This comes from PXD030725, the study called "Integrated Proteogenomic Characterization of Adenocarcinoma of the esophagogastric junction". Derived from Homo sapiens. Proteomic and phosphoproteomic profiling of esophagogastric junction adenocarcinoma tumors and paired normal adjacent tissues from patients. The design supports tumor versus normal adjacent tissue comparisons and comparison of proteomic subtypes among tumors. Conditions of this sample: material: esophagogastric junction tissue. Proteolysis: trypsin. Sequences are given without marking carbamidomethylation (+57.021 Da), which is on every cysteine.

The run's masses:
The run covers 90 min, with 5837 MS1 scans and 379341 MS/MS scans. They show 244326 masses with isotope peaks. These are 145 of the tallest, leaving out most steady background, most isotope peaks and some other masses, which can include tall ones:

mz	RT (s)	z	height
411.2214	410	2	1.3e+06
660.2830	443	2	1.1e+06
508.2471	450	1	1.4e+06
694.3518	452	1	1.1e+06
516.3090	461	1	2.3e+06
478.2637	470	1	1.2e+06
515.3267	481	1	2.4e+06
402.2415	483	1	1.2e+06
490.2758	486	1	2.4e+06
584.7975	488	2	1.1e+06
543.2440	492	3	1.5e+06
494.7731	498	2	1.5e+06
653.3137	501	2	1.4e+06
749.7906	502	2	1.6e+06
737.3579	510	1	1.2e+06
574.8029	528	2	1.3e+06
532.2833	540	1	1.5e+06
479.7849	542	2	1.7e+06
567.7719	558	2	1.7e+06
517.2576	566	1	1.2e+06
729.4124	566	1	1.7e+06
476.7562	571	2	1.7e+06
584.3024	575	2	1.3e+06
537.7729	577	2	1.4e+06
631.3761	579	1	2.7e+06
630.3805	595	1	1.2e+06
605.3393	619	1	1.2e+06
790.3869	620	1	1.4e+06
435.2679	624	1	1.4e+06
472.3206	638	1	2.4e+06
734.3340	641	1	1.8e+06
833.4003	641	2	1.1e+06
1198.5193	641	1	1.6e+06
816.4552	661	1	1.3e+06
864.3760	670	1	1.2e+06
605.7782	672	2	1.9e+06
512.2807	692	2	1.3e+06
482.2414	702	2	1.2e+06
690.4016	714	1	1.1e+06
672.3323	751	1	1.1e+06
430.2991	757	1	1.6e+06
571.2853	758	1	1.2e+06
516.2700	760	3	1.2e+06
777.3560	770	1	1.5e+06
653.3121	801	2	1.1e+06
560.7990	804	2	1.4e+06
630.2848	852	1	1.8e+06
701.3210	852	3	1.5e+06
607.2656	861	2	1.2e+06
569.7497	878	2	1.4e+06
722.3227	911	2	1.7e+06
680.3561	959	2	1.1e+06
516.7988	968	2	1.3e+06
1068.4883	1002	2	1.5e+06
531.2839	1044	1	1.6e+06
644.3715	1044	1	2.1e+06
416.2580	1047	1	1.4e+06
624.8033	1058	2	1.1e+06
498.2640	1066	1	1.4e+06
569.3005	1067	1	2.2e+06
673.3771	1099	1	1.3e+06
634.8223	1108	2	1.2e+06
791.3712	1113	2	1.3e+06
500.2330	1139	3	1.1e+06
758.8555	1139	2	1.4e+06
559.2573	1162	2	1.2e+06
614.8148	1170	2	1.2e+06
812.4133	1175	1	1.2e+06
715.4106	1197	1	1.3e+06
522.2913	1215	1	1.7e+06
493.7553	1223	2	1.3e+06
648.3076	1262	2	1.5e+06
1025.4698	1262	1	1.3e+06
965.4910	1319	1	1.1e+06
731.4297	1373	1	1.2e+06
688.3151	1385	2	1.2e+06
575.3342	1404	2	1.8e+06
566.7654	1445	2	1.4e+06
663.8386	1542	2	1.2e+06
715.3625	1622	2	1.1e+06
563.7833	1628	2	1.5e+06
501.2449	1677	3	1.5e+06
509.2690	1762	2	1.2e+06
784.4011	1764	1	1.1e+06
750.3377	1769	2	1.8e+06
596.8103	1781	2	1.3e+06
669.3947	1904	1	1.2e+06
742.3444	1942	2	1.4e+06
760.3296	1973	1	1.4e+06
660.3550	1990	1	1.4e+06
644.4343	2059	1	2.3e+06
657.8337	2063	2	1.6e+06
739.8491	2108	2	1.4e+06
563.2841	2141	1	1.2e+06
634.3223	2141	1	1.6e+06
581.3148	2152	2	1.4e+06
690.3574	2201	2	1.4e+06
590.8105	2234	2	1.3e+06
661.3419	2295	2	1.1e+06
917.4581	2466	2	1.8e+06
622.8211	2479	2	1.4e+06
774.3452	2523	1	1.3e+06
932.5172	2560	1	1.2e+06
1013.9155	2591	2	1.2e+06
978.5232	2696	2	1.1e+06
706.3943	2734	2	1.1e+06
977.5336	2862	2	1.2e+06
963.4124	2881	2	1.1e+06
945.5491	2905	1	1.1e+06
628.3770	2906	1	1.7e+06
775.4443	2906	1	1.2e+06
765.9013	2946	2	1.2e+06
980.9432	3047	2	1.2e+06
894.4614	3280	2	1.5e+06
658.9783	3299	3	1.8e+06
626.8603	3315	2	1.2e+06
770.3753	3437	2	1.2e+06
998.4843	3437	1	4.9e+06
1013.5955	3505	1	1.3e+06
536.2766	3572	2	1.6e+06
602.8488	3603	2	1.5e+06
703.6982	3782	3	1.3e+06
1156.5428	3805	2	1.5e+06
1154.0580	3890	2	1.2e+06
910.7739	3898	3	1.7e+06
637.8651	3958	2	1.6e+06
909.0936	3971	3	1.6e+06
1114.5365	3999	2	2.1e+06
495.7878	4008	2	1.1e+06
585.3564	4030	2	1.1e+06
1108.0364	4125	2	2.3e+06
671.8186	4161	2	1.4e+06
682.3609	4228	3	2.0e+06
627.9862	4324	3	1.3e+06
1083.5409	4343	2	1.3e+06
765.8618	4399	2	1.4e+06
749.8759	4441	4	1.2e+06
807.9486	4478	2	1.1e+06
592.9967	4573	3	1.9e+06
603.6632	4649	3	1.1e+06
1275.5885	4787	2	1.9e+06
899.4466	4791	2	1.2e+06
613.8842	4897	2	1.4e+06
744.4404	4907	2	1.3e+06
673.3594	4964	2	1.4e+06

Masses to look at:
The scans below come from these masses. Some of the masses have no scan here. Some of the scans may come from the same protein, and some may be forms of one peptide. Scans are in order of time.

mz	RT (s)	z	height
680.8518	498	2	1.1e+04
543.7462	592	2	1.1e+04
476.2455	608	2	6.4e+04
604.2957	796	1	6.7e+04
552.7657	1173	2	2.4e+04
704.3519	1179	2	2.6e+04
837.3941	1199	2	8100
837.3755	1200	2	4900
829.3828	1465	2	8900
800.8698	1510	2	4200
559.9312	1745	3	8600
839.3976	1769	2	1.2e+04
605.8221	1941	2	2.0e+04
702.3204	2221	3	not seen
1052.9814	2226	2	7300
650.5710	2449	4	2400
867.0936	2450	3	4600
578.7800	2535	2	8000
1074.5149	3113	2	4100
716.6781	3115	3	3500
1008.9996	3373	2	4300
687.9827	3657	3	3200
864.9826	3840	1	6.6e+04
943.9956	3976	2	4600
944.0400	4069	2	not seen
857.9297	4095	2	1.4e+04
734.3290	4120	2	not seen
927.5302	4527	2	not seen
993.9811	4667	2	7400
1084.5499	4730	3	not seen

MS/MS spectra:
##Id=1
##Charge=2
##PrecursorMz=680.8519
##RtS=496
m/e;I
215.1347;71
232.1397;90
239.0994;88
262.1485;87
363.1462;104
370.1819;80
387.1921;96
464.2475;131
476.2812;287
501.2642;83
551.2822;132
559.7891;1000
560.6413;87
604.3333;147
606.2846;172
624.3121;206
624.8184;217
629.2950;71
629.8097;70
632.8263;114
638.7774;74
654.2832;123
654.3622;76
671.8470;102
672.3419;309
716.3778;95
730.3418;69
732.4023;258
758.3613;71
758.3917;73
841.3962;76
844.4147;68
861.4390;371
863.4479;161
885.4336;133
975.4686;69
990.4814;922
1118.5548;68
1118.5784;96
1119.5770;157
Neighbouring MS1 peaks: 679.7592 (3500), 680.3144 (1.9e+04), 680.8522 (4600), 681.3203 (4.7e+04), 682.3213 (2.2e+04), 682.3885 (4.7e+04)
Top hit: LEKEEQQTLSR, probability 99%
Marked peaks: y2+ +SR (262.1485) | y4+ +TL (476.2812) | y5+ +Q (604.3333) | y6+ +Q (732.4023) | y7+ +E (861.4390) | y8+ +E (990.4814) | y9+ +K (1118.5784) | y9++ (559.7891) | y10++ +E (624.3121) | b7+ (885.4336) | y7-NH3+ (844.4147) | y9-NH3++ (551.2822) | b6-H2O++ (370.1819) | precursor-H2O++ (671.8470) | precursor-NH3++ (672.3419) | y10++ isotope (624.8184)

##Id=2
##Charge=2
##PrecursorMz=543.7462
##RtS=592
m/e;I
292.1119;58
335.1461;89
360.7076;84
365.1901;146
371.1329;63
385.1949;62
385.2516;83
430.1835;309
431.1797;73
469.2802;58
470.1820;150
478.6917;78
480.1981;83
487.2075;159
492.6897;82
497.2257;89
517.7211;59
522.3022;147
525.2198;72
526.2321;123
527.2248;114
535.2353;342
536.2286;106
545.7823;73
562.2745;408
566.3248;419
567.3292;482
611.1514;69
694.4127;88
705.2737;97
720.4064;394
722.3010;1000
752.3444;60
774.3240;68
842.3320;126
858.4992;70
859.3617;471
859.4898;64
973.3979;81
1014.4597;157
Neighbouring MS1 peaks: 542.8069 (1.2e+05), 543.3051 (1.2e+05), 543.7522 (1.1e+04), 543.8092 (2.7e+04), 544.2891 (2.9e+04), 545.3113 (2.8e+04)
Top hit: LNHCNLCR, probability 99%
Marked peaks: y2+ +CR (335.1461) | y4+ +NL (562.2745) | y5+ +C (722.3010) | y6+ +H (859.3617) | y6++ (430.1835) | y7+ +N (973.3979) | y7++ (487.2075) | b3+ +LNH (365.1901) | b4+ +C (525.2198) | b6+ +NL (752.3444) | y5-NH3+ (705.2737) | y6-NH3+ (842.3320) | y7-NH3++ (478.6917) | a4+ (497.2257) | precursor-NH3++ (535.2353)

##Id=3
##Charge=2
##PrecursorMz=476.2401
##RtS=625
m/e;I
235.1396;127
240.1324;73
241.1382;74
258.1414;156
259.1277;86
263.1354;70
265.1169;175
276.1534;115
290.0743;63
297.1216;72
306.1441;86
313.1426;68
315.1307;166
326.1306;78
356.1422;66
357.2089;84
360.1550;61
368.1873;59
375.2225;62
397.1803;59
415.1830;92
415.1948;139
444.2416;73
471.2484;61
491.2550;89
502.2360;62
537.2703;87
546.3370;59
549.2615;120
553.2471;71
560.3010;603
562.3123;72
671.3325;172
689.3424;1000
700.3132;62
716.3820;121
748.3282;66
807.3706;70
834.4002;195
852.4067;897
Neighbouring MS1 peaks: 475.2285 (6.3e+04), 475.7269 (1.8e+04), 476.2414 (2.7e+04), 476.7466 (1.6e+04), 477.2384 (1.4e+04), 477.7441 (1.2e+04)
Top hit: VYEANVEK, probability 99%
Marked peaks: y2+ +EK (276.1534) | y3+ +V (375.2225) | y5+ +AN (560.3010) | y6+ +E (689.3424) | y7+ +Y (852.4067) | b2+ +VY (263.1354) | y2-H2O+ (258.1414) | y2-NH3+ (259.1277) | y3-H2O+ (357.2089) | y4-H2O+ (471.2484) | y6-H2O+ (671.3325) | y7-H2O+ (834.4002) | a2+ (235.1396) | int EAN (315.1307)

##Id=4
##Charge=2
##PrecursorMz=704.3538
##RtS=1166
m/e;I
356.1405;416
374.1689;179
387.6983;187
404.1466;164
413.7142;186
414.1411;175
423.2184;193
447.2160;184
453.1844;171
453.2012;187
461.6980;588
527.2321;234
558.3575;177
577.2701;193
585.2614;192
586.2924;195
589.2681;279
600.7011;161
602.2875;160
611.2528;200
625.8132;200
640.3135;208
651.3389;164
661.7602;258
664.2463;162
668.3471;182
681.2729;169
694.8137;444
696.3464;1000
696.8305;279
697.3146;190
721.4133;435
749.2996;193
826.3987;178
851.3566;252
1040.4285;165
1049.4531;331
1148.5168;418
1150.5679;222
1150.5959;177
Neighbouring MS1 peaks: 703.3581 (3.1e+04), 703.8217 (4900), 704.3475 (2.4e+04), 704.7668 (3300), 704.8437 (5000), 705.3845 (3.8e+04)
Top hit: KEDGQEYAQVIK, probability 99%
Marked peaks: y5+ (558.3575) | y6+ +Y (721.4133) | y10+ (1150.5679) | y11++ +E (640.3135) | b9+ (1049.4531) | b10+ +V (1148.5168) | b3-NH3+ (356.1405)

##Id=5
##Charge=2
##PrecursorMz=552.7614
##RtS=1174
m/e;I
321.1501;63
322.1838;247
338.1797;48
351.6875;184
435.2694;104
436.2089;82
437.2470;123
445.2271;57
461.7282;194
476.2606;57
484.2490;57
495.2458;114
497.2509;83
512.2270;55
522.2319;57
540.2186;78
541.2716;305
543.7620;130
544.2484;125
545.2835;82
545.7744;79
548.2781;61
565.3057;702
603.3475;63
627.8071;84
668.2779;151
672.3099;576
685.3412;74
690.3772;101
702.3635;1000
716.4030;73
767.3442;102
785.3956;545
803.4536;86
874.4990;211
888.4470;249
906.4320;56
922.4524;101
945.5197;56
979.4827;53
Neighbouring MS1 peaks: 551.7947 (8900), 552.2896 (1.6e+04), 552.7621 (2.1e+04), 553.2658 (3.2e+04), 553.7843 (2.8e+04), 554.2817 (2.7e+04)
Top hit: DTWHQVYR, probability 99%
Marked peaks: y2+ +YR (338.1797) | y3+ +V (437.2470) | y4+ +Q (565.3057) | y5+ +H (702.3635) | y5++ (351.6875) | y6+ +W (888.4470) | y7++ +T (495.2458) | b4+ (540.2186) | b5+ +Q (668.2779) | b6+ +V (767.3442) | y2-NH3+ (321.1501) | y4-NH3+ (548.2781) | y5-NH3+ (685.3412) | y6-NH3++ (436.2089) | precursor-H2O++ (543.7620) | precursor-NH3++ (544.2484)
Likely co-fragmented peptide: ACALSQINTK (2+, m/z 553.29): y5+ (603.3475) | y6+ (690.3772) | y7+ (803.4536) | y8+ (874.4990)

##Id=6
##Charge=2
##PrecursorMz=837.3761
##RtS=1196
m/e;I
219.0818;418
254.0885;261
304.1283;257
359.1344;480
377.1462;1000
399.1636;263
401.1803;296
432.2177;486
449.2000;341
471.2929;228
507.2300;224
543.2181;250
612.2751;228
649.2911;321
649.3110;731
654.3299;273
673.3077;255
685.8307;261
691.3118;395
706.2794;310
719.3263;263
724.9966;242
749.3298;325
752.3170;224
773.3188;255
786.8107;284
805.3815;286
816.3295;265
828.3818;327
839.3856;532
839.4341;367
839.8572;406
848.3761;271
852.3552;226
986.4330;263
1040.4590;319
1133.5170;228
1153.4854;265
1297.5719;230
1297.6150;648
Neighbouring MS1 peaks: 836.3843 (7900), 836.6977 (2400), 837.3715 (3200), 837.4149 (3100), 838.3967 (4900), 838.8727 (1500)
Top hit: M[Oxidation]ASAPASYGSTTTKPMG, probability 55%
Marked peaks: y3+ +PMG (304.1283) | y13+ (1297.6150) | y13++ (649.3110) | b2+ +M[Oxidation]A (219.0818) | b4+ +SA (377.1462) | b9+ (852.3552) | y8-NH3+ (805.3815) | y15-H2O++ (719.3263) | b4-H2O+ (359.1344) | precursor-H2O++ (828.3818)

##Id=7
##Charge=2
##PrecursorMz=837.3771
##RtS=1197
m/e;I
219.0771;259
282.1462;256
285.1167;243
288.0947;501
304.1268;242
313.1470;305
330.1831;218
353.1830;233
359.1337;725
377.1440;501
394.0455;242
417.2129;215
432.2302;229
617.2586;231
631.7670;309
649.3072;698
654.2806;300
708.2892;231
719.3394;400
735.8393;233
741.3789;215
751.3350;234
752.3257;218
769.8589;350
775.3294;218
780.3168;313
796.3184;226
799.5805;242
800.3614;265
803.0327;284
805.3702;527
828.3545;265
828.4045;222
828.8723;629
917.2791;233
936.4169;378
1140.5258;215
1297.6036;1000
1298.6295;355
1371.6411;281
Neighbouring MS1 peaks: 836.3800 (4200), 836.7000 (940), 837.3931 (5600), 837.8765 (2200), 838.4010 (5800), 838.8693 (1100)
Top hit: M[Oxidation]ASAPASYGSTTTKPMG, probability 80%
Marked peaks: y3+ +PMG (304.1268) | y4+ +K (432.2302) | y13+ (1297.6036) | y13++ (649.3072) | b2+ +M[Oxidation]A (219.0771) | b4+ +SA (377.1440) | y8-NH3+ (805.3702) | y15-H2O++ (719.3394) | b3-H2O+ (288.0947) | b4-CH4SO+ (313.1470) | b4-H2O+ (359.1337) | precursor-H2O++ (828.3545) | precursor-NH3++ (828.8723)

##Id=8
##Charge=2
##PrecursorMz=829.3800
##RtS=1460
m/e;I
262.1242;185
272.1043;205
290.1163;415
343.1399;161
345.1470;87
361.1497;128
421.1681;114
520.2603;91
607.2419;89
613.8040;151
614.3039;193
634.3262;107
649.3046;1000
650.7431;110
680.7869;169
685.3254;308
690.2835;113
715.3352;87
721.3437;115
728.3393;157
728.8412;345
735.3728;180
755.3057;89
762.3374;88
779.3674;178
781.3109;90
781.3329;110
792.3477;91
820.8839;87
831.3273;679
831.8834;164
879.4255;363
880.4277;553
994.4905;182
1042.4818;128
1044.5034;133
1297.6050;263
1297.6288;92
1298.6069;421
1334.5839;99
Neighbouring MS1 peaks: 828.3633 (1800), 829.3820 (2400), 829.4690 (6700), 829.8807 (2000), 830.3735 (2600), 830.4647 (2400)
Top hit: MASAPASYGSTTTKPMG, probability 90%
Marked peaks: y6+ (634.3262) | y7+ +T (735.3728) | y9+ +GS (879.4255) | y10+ +Y (1042.4818) | y13+ +PAS (1297.6050) | y13++ (649.3046) | y15++ +SA (728.3393) | b3+ +MAS (290.1163) | b4+ +A (361.1497) | b3-H2O+ (272.1043) | b4-H2O+ (343.1399) | a3+ (262.1242)

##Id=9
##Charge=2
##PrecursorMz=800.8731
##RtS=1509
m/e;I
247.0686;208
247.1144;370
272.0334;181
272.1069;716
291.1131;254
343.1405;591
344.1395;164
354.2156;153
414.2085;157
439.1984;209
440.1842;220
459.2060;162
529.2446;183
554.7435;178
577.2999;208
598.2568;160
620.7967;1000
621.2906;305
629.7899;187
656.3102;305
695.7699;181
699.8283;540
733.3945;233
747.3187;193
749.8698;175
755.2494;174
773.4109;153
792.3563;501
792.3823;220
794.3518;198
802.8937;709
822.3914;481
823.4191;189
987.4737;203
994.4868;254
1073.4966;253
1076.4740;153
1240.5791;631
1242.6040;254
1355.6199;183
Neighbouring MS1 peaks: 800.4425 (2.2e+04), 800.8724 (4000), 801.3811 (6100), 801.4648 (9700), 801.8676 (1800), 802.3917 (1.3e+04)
Against scan 8, the neutral mass is about 57.01 Da lighter. Moved by the same mass, divided by the ion's charge: that scan's y6+ to 577.2999 (y5+ here), y13+ to 1240.5791 (y12+ here), y13++ to 620.7967 (y12++ here), y15++ to 699.8283 (y14++ here).
Top hit: MASAPASYGSTTTKPM, probability 90%
Marked peaks: y2+ +PM (247.1144) | y5+ +TTK (577.2999) | y8+ +GST (822.3914) | y12+ (1240.5791) | y12++ (620.7967) | y13++ +A (656.3102) | y14++ +S (699.8283) | b6+ (529.2446) | b3-H2O+ (272.1069) | b4-H2O+ (343.1405) | b7-H2O+ (598.2568) | precursor-NH3++ (792.3563)

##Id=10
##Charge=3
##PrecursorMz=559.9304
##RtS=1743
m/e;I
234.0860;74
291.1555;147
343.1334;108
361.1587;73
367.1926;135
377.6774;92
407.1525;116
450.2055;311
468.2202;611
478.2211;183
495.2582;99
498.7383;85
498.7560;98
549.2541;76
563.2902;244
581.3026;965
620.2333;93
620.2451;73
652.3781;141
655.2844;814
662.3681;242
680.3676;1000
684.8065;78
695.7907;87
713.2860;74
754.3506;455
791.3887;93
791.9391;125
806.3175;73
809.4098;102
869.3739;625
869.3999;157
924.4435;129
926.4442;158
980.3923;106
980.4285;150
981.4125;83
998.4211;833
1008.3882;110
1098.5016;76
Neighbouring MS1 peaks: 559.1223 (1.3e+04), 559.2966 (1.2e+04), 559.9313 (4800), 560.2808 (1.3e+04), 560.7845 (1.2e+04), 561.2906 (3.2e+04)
Top hit: GHTTALVEDVCQGYK, probability 99%
Marked peaks: y3+ +GYK (367.1926) | y4+ +Q (495.2582) | y5+ +C (655.2844) | y6+ +V (754.3506) | y6++ (377.6774) | y7+ +D (869.3739) | y8+ +E (998.4211) | y9++ +V (549.2541) | b5+ (468.2202) | b6+ +L (581.3026) | b6++ (291.1555) | b7+ +V (680.3676) | b8+ +E (809.4098) | b9+ +D (924.4435) | b13++ (684.8065) | y4-NH3+ (478.2211) | y8-H2O+ (980.4285) | y8-NH3+ (981.4125) | b5-H2O+ (450.2055) | b6-H2O+ (563.2902) | b7-H2O+ (662.3681) | a7+ (652.3781)

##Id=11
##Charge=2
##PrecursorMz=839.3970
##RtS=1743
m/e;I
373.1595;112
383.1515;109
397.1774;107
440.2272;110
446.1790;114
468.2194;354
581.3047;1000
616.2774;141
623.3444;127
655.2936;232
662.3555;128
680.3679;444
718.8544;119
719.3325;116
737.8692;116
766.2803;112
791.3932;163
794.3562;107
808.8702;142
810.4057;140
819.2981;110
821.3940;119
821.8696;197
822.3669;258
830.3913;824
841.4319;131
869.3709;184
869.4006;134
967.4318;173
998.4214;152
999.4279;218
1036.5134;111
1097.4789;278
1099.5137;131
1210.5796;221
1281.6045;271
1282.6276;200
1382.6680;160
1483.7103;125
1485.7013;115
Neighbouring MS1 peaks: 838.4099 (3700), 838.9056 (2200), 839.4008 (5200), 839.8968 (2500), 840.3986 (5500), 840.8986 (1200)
The same neutral mass as scan 10, in a different charge state and at about the same time. Recurring here: that scan's b5+, b6+, b7+, y5+, y7+ and y8+.
Top hit: GHTTALVEDVCQGYK, probability 99%
Marked peaks: y5+ (655.2936) | y7+ +DV (869.3709) | y8+ +E (998.4214) | y9+ +V (1097.4789) | y10+ +L (1210.5796) | y11+ +A (1281.6045) | y12+ +T (1382.6680) | y13+ +T (1483.7103) | b4+ (397.1774) | b5+ +A (468.2194) | b6+ +L (581.3047) | b7+ +V (680.3679) | b7-H2O+ (662.3555) | b8-H2O+ (791.3932) | a5+ (440.2272) | precursor-H2O++ (830.3913)

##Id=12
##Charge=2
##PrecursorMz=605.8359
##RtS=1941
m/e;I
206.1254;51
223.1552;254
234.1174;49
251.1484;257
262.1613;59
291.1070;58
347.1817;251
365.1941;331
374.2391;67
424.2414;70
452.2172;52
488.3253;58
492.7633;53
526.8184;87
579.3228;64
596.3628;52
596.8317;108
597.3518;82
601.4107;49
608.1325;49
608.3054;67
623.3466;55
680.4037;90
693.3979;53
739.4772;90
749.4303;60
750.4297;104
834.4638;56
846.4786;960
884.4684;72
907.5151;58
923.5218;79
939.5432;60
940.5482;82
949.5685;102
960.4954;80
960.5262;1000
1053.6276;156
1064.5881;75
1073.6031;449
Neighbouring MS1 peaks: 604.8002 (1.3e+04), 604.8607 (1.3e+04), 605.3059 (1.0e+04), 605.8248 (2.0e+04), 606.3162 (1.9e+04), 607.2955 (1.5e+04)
Top hit: HLNPGLQLYR, probability 99%
Marked peaks: y4+ (579.3228) | y6+ +GL (749.4303) | y7+ +P (846.4786) | y8+ +N (960.5262) | y9+ +L (1073.6031) | b2+ +HL (251.1484) | b3+ +N (365.1941) | b3-H2O+ (347.1817) | a2+ (223.1552) | precursor-H2O++ (596.8317)

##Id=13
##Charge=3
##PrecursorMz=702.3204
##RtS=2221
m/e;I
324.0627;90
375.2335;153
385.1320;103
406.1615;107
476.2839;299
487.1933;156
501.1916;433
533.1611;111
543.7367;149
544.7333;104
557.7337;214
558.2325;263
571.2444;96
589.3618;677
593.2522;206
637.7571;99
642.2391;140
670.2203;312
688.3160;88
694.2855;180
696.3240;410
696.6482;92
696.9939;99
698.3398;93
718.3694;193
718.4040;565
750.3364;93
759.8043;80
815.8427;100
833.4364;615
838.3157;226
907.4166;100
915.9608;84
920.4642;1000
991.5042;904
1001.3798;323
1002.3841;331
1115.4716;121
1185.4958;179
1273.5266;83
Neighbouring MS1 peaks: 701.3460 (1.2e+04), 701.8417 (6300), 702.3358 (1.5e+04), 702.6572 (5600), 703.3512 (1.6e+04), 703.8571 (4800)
Top hit: CNEEHPAYLASDEITTVR, probability 99%
Marked peaks: y3+ +TVR (375.2335) | y4+ +T (476.2839) | y5+ +I (589.3618) | y6+ +E (718.4040) | y7+ +D (833.4364) | y8+ +S (920.4642) | y9+ +A (991.5042) | y13++ (718.3694) | y16++ +EEH (915.9608) | b4+ (533.1611) | b5+ +H (670.2203) | b7+ +PA (838.3157) | b8+ +Y (1001.3798) | b8++ (501.1916) | b9++ +L (557.7337) | b10+ +A (1185.4958) | b10++ (593.2522) | b12++ +SD (694.2855) | y16-NH3++ (907.4166) | precursor-H2O+++ (696.3240) | precursor-NH3+++ (696.6482) | b9++ isotope (558.2325) | b8+ isotope (1002.3841)

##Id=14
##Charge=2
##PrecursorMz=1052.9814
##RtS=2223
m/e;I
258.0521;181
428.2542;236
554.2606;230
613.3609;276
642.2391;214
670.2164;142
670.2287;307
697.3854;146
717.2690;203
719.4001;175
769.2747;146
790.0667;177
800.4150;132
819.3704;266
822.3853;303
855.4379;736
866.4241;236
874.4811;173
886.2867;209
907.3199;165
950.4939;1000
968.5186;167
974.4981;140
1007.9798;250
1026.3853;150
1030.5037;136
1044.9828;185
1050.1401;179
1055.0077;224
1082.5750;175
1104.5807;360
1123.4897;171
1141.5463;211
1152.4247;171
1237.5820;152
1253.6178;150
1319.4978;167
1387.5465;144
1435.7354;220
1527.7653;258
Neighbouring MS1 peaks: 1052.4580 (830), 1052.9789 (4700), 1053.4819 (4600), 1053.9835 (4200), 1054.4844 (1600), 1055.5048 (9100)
Top hit: CNEEHPAYLASDEITTVR, probability 60%
Marked peaks: y10+ (1104.5807) | y13+ +PAY (1435.7354) | b5+ (670.2287) | b12+ (1387.5465) | y9-NH3+ (974.4981) | b2-NH3+ (258.0521)

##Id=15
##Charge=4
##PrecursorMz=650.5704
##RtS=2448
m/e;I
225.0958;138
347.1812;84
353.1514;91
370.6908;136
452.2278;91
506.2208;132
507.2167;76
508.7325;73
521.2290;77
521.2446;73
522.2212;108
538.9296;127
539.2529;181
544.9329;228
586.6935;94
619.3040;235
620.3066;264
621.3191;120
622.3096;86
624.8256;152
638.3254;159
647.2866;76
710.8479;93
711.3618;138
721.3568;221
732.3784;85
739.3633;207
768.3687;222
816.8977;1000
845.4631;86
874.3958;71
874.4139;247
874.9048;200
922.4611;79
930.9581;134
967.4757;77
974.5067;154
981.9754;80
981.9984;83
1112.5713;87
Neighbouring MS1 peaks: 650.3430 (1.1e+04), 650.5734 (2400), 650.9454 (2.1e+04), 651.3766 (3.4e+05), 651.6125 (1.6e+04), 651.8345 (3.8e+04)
Top hit: SHQVSVTLDPDTAHHELILSEDR, probability 99%
Marked peaks: y4+ (506.2208) | y5+ +L (619.3040) | y6+ +I (732.3784) | y7+ +L (845.4631) | y8+ +E (974.5067) | y10++ +HH (624.8256) | y12++ +TA (710.8479) | y13++ +D (768.3687) | y14++ +P (816.8977) | y14+++ (544.9329) | y15++ +D (874.4139) | y16++ +L (930.9581) | b2+ +SH (225.0958) | b3+ +Q (353.1514) | b4+ +V (452.2278) | b5+ +S (539.2529) | b6+ +V (638.3254) | b7+ +T (739.3633) | b9+ +LD (967.4757) | y16-NH3++ (922.4611) | b5-H2O+ (521.2446) | b5-NH3+ (522.2212) | b6-H2O+ (620.3066) | b7-H2O+ (721.3568) | b18-H2O++ (981.9984)

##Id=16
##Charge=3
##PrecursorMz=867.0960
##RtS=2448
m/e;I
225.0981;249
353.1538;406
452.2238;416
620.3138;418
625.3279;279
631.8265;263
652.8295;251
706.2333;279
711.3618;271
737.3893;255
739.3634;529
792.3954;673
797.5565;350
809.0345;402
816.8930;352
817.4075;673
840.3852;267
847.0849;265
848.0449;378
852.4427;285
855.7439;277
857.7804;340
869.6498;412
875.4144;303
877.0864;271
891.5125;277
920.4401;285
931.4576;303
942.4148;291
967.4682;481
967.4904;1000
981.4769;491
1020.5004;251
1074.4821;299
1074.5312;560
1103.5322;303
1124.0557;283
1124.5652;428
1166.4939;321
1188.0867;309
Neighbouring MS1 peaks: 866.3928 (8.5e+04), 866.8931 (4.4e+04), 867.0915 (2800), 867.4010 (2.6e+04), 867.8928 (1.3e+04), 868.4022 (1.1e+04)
Same neutral mass as scan 15, in a different charge state and at about the same time. Shared peaks include scan 15's b2+, b3+, b4+, b7+, b9+ and y14++.
Top hit: SHQVSVTLDPDTAHHELILSEDR, probability 90%
Marked peaks: y14++ (816.8930) | y17++ +TLD (981.4769) | y19++ +SV (1074.5312) | y20++ +V (1124.0557) | y21++ +Q (1188.0867) | y21+++ (792.3954) | b2+ +SH (225.0981) | b3+ +Q (353.1538) | b4+ +V (452.2238) | b7+ +SVT (739.3634) | b8+ +L (852.4427) | b9+ +D (967.4904) | b6-H2O+ (620.3138) | y20++ isotope (1124.5652)

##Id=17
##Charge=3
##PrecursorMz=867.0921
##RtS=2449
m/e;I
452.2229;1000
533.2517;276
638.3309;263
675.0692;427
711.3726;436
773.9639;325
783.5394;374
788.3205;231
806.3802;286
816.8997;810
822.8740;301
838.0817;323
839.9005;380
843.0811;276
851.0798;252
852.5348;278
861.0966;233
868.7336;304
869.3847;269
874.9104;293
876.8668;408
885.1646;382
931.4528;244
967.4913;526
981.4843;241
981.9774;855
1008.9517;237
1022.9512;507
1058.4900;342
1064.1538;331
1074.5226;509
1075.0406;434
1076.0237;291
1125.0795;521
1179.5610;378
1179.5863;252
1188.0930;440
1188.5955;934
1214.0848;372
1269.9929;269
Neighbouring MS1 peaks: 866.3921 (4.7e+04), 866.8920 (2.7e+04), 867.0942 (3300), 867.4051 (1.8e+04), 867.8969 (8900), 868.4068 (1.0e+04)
Same neutral mass as scan 15, at another charge and at about the same time. Recurring here: that scan's b4+, b6+, b9+ and y14++.
Top hit: SHQVSVTLDPDTAHHELILSEDR, probability 60%
Marked peaks: y14++ (816.8997) | y17++ +TLD (981.4843) | y19++ +SV (1074.5226) | y21++ +QV (1188.0930) | y22+++ +H (838.0817) | b4+ (452.2229) | b6+ +SV (638.3309) | b9+ +TLD (967.4913) | b11+ +PD (1179.5610) | y21-NH3++ (1179.5863) | b16-NH3++ (869.3847) | b18-H2O++ (981.9774) | precursor-H2O+++ (861.0966) | y21++ isotope (1188.5955)

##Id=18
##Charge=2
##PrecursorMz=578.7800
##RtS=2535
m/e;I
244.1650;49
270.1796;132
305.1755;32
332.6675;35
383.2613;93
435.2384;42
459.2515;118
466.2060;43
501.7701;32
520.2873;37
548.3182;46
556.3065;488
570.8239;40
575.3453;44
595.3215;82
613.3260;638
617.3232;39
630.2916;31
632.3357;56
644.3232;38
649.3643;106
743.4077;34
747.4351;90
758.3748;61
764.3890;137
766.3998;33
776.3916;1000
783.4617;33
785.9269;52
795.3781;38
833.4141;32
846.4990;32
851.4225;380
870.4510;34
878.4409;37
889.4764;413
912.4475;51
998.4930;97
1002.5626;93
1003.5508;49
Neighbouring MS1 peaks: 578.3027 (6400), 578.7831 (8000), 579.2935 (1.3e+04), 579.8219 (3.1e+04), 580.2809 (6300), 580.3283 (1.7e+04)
Top hit: ASFSDTLRPY, probability 99%
Marked peaks: y3+ +RPY (435.2384) | y4+ +L (548.3182) | y5+ +T (649.3643) | y6+ +D (764.3890) | y7+ +S (851.4225) | y8+ +F (998.4930) | b8+ (878.4409) | y5-NH3+ (632.3357) | y7-H2O+ (833.4141)

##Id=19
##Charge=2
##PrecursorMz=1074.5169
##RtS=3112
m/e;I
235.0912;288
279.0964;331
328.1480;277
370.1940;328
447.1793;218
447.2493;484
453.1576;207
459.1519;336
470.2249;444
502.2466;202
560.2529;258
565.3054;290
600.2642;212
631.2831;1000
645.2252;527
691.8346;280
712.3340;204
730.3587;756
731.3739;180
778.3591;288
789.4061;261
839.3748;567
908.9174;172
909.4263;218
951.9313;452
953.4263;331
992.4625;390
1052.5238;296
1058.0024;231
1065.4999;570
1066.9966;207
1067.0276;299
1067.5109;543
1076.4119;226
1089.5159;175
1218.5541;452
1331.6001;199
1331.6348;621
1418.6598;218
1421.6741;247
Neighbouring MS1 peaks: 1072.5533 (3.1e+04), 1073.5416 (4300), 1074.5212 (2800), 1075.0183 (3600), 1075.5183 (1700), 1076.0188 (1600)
Top hit: LETSEAVSLELHTMCNVSK, probability 90%
Marked peaks: y4+ (447.2493) | y7+ +TMC (839.3748) | y9+ +LH (1089.5159) | y10+ +E (1218.5541) | y11+ +L (1331.6348) | y12+ +S (1418.6598) | b5+ (560.2529) | b6+ +A (631.2831) | b7+ +V (730.3587) | b7-H2O+ (712.3340) | b18-H2O++ (992.4625) | precursor-H2O++ (1065.4999)

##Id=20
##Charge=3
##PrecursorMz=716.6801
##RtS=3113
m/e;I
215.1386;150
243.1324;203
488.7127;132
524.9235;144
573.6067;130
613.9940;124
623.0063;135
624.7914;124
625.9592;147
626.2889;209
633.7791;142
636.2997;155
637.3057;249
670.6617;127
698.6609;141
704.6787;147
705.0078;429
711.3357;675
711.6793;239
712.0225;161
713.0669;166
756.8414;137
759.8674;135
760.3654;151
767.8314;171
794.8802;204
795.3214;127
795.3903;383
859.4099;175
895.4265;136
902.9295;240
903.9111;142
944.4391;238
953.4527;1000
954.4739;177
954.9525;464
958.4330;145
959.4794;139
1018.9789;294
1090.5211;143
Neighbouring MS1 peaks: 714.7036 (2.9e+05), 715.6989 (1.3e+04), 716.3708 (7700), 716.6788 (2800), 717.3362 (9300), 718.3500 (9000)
Top hit: LETSEAVSLELHTMCNVSK, probability 90%
Marked peaks: y8++ (488.7127) | y14++ (794.8802) | y15++ +E (859.4099) | y16++ +S (902.9295) | y17++ +T (953.4527) | b2+ +LE (243.1324) | y8-H2O+ (958.4330) | y17-H2O++ (944.4391) | a2+ (215.1386)

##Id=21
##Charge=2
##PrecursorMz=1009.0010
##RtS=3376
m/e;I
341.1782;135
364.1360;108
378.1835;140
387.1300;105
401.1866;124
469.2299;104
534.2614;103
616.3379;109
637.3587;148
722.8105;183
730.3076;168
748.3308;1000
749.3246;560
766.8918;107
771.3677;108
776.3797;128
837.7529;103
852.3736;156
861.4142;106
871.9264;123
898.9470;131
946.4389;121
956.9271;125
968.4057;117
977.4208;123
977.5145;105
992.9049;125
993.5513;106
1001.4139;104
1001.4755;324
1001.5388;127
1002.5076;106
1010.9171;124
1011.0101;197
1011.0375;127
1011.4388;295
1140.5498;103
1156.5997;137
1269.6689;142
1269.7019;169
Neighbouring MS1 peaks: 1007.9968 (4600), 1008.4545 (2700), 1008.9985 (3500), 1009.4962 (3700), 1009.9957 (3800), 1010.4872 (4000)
Top hit: VSTHVIENIYLPAAQTM[Oxidation]N, probability 55%; else VSTHVIENIYLP[Oxidation]AAQTMN, probability 5%
The site of the modification is ambiguous.
Marked peaks for the first candidate: y7+ (748.3308) | y8+ +L (861.4142) | b6+ (637.3587) | b9+ +ENI (993.5513) | b10+ +Y (1156.5997) | b11+ +L (1269.6689) | y7-H2O+ (730.3076)

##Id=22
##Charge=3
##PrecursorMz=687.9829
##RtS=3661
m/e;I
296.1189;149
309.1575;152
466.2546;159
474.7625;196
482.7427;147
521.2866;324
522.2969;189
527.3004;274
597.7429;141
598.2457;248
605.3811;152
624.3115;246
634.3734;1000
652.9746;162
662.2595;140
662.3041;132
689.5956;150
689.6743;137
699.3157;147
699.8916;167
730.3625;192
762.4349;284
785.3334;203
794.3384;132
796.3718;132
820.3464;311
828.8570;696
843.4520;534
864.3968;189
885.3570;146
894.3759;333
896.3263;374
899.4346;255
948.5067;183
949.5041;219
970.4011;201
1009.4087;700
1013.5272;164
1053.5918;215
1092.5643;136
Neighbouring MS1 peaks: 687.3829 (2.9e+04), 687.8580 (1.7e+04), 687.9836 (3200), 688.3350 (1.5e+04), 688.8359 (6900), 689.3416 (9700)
Top hit: RFTAFPCVLGCEGFTSGR, probability 60%
Marked peaks: y6+ (624.3115) | y9+ +GCE (970.4011) | b9+ (1092.5643) | y14-NH3++ (785.3334)

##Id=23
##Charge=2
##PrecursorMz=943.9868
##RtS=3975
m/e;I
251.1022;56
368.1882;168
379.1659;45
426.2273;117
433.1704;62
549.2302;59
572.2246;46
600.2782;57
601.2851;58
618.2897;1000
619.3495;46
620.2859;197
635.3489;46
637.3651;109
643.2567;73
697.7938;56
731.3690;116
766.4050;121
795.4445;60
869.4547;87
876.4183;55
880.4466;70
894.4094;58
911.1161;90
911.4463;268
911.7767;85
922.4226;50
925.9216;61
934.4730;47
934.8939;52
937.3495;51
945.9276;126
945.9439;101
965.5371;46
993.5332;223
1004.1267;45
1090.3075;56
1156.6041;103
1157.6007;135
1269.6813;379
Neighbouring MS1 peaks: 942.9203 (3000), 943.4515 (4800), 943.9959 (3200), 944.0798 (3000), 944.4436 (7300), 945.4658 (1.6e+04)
Top hit: VSTHVIENIYLPAAQTM, probability 99%
Marked peaks: y2+ +TM (251.1022) | y3+ +Q (379.1659) | y6+ +PAA (618.2897) | y7+ +L (731.3690) | b6+ (637.3651) | b7+ +E (766.4050) | b8+ +N (880.4466) | b9+ +I (993.5332) | b10+ +Y (1156.6041) | b11+ +L (1269.6813) | b11++ (635.3489) | b16++ (869.4547) | y4-NH3+ (433.1704) | y6-H2O+ (600.2782) | y8-H2O+ (876.4183) | b6-H2O+ (619.3495) | a9+ (965.5371) | b10+ isotope (1157.6007)

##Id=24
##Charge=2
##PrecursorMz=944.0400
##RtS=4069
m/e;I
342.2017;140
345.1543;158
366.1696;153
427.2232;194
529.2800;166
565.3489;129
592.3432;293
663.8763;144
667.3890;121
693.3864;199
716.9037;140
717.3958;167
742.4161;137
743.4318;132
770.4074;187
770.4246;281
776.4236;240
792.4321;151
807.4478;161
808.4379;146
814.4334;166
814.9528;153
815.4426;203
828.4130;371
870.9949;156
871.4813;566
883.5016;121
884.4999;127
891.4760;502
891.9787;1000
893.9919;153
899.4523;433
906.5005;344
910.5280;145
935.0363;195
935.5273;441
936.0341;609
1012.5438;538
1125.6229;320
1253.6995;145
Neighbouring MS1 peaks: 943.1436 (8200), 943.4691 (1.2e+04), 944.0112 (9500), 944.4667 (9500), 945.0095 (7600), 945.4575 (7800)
Top hit: LIDLHTNVATAVLEHIK, probability 99%
Marked peaks: y8+ (910.5280) | y13++ (716.9037) | b3+ +LID (342.2017) | b5+ +LH (592.3432) | b6+ +T (693.3864) | b7+ +N (807.4478) | b8+ +V (906.5005) | b15++ (814.4334) | b16++ +I (870.9949) | precursor-H2O++ (935.0363) | precursor-NH3++ (935.5273) | precursor-NH3++ isotope (936.0341)

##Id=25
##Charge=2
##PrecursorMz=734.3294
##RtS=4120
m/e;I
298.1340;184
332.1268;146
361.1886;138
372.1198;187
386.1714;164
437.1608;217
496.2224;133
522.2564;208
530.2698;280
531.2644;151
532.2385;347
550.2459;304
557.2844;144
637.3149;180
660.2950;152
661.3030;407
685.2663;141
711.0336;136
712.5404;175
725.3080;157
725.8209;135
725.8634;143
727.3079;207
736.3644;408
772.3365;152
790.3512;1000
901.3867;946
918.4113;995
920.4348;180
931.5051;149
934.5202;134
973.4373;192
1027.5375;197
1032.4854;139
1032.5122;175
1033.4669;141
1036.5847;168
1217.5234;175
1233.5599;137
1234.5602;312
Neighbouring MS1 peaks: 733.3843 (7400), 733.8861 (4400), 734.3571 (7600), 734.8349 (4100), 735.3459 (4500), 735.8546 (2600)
Top hit: FSDSLQEMINFH, probability 99%
Marked peaks: y4+ (530.2698) | y5+ +M (661.3030) | y6+ +E (790.3512) | y7+ +Q (918.4113) | y10+ +DSL (1233.5599) | b4+ (437.1608) | b5+ +L (550.2459) | y6-H2O+ (772.3365) | y7-NH3+ (901.3867) | b3-H2O+ (332.1268) | b5-H2O+ (532.2385) | b6-H2O+ (660.2950) | b9-H2O+ (1033.4669) | a5+ (522.2564) | precursor-NH3++ (725.8209)

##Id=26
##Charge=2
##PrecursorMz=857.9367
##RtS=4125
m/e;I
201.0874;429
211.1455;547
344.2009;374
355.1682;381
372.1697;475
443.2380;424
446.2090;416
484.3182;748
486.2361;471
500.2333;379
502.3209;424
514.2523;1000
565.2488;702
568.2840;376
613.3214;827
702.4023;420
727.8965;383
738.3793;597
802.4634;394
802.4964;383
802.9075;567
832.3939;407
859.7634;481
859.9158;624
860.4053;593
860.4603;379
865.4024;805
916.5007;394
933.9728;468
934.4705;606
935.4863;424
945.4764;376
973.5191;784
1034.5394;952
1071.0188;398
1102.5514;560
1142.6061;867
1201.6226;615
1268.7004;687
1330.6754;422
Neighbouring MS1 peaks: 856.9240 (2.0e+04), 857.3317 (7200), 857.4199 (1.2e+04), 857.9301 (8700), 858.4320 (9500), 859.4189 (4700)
Top hit: AALEEVEGDVAELELK, probability 90%
Marked peaks: y4+ (502.3209) | y6+ +AE (702.4023) | y8+ +DV (916.5007) | y9+ +G (973.5191) | y10+ +E (1102.5514) | y11+ +V (1201.6226) | y12+ +E (1330.6754) | b5+ (514.2523) | b6+ +V (613.3214) | y4-H2O+ (484.3182)

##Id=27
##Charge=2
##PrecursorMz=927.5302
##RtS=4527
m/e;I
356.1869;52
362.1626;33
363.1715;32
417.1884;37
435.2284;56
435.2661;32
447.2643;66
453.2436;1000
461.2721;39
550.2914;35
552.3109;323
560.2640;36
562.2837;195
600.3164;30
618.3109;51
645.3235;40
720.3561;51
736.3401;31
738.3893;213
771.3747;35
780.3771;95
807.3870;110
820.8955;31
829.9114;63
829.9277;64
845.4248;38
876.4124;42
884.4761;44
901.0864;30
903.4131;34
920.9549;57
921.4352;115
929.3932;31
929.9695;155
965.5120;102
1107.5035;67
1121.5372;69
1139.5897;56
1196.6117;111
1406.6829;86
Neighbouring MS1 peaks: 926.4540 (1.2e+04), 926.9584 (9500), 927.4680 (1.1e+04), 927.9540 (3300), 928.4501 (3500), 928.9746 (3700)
Top hit: HIALDYVLQINVLQSK, probability 60%
Marked peaks: b4+ (435.2661) | b5+ +D (550.2914)

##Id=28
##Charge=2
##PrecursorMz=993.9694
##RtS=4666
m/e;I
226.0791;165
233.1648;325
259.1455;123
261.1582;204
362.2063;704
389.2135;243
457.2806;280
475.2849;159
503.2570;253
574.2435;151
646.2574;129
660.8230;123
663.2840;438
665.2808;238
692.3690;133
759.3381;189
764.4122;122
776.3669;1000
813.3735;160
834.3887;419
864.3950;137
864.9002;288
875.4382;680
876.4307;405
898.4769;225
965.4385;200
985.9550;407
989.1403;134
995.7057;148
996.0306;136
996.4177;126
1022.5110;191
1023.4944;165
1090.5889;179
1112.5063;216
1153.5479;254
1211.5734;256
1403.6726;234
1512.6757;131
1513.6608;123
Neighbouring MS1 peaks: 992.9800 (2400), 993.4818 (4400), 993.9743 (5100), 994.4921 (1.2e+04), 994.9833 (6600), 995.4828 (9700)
Top hit: FITLEDDMFVLCNQNK, probability 99%
Marked peaks: y3+ +QNK (389.2135) | y4+ +N (503.2570) | y5+ +C (663.2840) | y6+ +L (776.3669) | y7+ +V (875.4382) | y8+ +F (1022.5110) | y9+ +M (1153.5479) | y12+ +EDD (1512.6757) | y13++ +L (813.3735) | b2+ +FI (261.1582) | b3+ +T (362.2063) | b4+ +L (475.2849) | b7+ +EDD (834.3887) | b8+ +M (965.4385) | b9+ +F (1112.5063) | b10+ +V (1211.5734) | y5-NH3+ (646.2574) | y6-NH3+ (759.3381) | b4-H2O+ (457.2806) | a2+ (233.1648)

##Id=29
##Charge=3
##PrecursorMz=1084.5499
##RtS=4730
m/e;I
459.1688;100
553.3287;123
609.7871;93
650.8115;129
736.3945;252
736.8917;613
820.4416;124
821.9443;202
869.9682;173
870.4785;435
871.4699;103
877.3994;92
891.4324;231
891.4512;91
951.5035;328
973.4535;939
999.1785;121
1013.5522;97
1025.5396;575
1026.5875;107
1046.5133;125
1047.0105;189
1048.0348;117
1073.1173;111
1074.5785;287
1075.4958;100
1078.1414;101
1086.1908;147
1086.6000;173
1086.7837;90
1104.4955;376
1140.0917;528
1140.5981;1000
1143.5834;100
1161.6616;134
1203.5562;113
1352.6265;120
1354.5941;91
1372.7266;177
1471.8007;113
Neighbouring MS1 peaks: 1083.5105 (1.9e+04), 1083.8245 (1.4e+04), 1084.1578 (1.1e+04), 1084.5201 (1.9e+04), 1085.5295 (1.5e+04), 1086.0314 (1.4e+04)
Top hit: LLLHSDRDPIPDVPAVYFVMPTEENIDR, probability 90%
Marked peaks: y8+ (973.4535) | y9+ +M (1104.4955) | y10+ +V (1203.5562) | y18++ (1046.5133) | b12+ (1372.7266) | b13+ +V (1471.8007) | b13++ (736.3945) | b15++ +PA (820.4416) | b16++ +V (869.9682) | b17++ +Y (951.5035) | b19++ +FV (1074.5785) | b20++ +M (1140.0917) | y18++ isotope (1047.0105) | b20++ isotope (1140.5981)

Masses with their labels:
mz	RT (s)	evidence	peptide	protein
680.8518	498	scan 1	LEKEEQQTLSR	TRIM38
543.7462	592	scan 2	LNHCNLCR	OPA1
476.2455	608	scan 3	VYEANVEK	ACAP2
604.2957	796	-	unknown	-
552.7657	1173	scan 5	DTWHQVYR	OPA1
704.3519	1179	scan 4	KEDGQEYAQVIK	EIF1AY (or a close relative)
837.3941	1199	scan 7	M[Oxidation]ASAPASYGSTTTKPMG (uncertain)	SCFD1, if the peptide is right
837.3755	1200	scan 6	M[Oxidation]ASAPASYGSTTTKPMG (uncertain)	SCFD1, if the peptide is right
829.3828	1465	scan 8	MASAPASYGSTTTKPMG	SCFD1
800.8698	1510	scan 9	MASAPASYGSTTTKPM	SCFD1
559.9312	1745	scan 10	GHTTALVEDVCQGYK	TRIM38
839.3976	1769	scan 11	GHTTALVEDVCQGYK	TRIM38
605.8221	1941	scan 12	HLNPGLQLYR	ACAP2
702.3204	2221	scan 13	CNEEHPAYLASDEITTVR	OPA1
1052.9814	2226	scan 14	CNEEHPAYLASDEITTVR (uncertain)	OPA1, if the peptide is right
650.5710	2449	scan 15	SHQVSVTLDPDTAHHELILSEDR	TRIM38
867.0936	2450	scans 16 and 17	SHQVSVTLDPDTAHHELILSEDR	TRIM38
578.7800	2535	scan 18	ASFSDTLRPY	TRIM38
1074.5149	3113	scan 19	LETSEAVSLELHTMCNVSK	TRIM38
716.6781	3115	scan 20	LETSEAVSLELHTMCNVSK	TRIM38
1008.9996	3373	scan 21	VSTHVIENIYLPAAQTM[Oxidation]N (uncertain)	OPA1, if the peptide is right
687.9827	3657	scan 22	RFTAFPCVLGCEGFTSGR (uncertain)	TRIM38, if the peptide is right
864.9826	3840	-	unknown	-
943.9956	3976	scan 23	VSTHVIENIYLPAAQTM	OPA1
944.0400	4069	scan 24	LIDLHTNVATAVLEHIK	SCFD1
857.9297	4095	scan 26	AALEEVEGDVAELELK	ACAP2
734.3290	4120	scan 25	FSDSLQEMINFH	ACAP2
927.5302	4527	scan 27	HIALDYVLQINVLQSK (uncertain)	ACAP2, if the peptide is right
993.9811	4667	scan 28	FITLEDDMFVLCNQNK	SCFD1
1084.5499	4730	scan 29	LLLHSDRDPIPDVPAVYFVMPTEENIDR	SCFD1

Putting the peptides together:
- Scans 1, 10, 11, 15, 16, 18, 19 and 20: 5 peptides of E3 ubiquitin-protein ligase TRIM38 (TRIM38, O00635). These scans cover residues 123-137, 201-211, 260-278, 289-311 and 440-449 of its 465 residues. Scans 17 and 22 may belong here too.
- Scans 2, 5, 13 and 23: 4 peptides of Dynamin-like GTPase OPA1, mitochondrial (OPA1, O60313). These scans cover residues 628-644, 801-818, 835-842 and 850-857 of its 960 residues. Scans 14 and 21 may belong here too.
- Scans 3, 12, 25 and 26: 4 peptides of Arf-GAP with coiled-coil, ANK repeat and PH domain-containing protein 2 (ACAP2, Q15057). These scans cover residues 19-34, 83-94, 478-485 and 603-612 of its 778 residues. Scan 27 may belong here too.
- Scans 8, 9, 24, 28 and 29: 5 peptides of Sec1 family domain-containing protein 1 (SCFD1, Q8WVM8). These scans cover residues 74-101, 153-168, 398-414 and 502-518 of its 642 residues. Scans 6 and 7 may belong here too.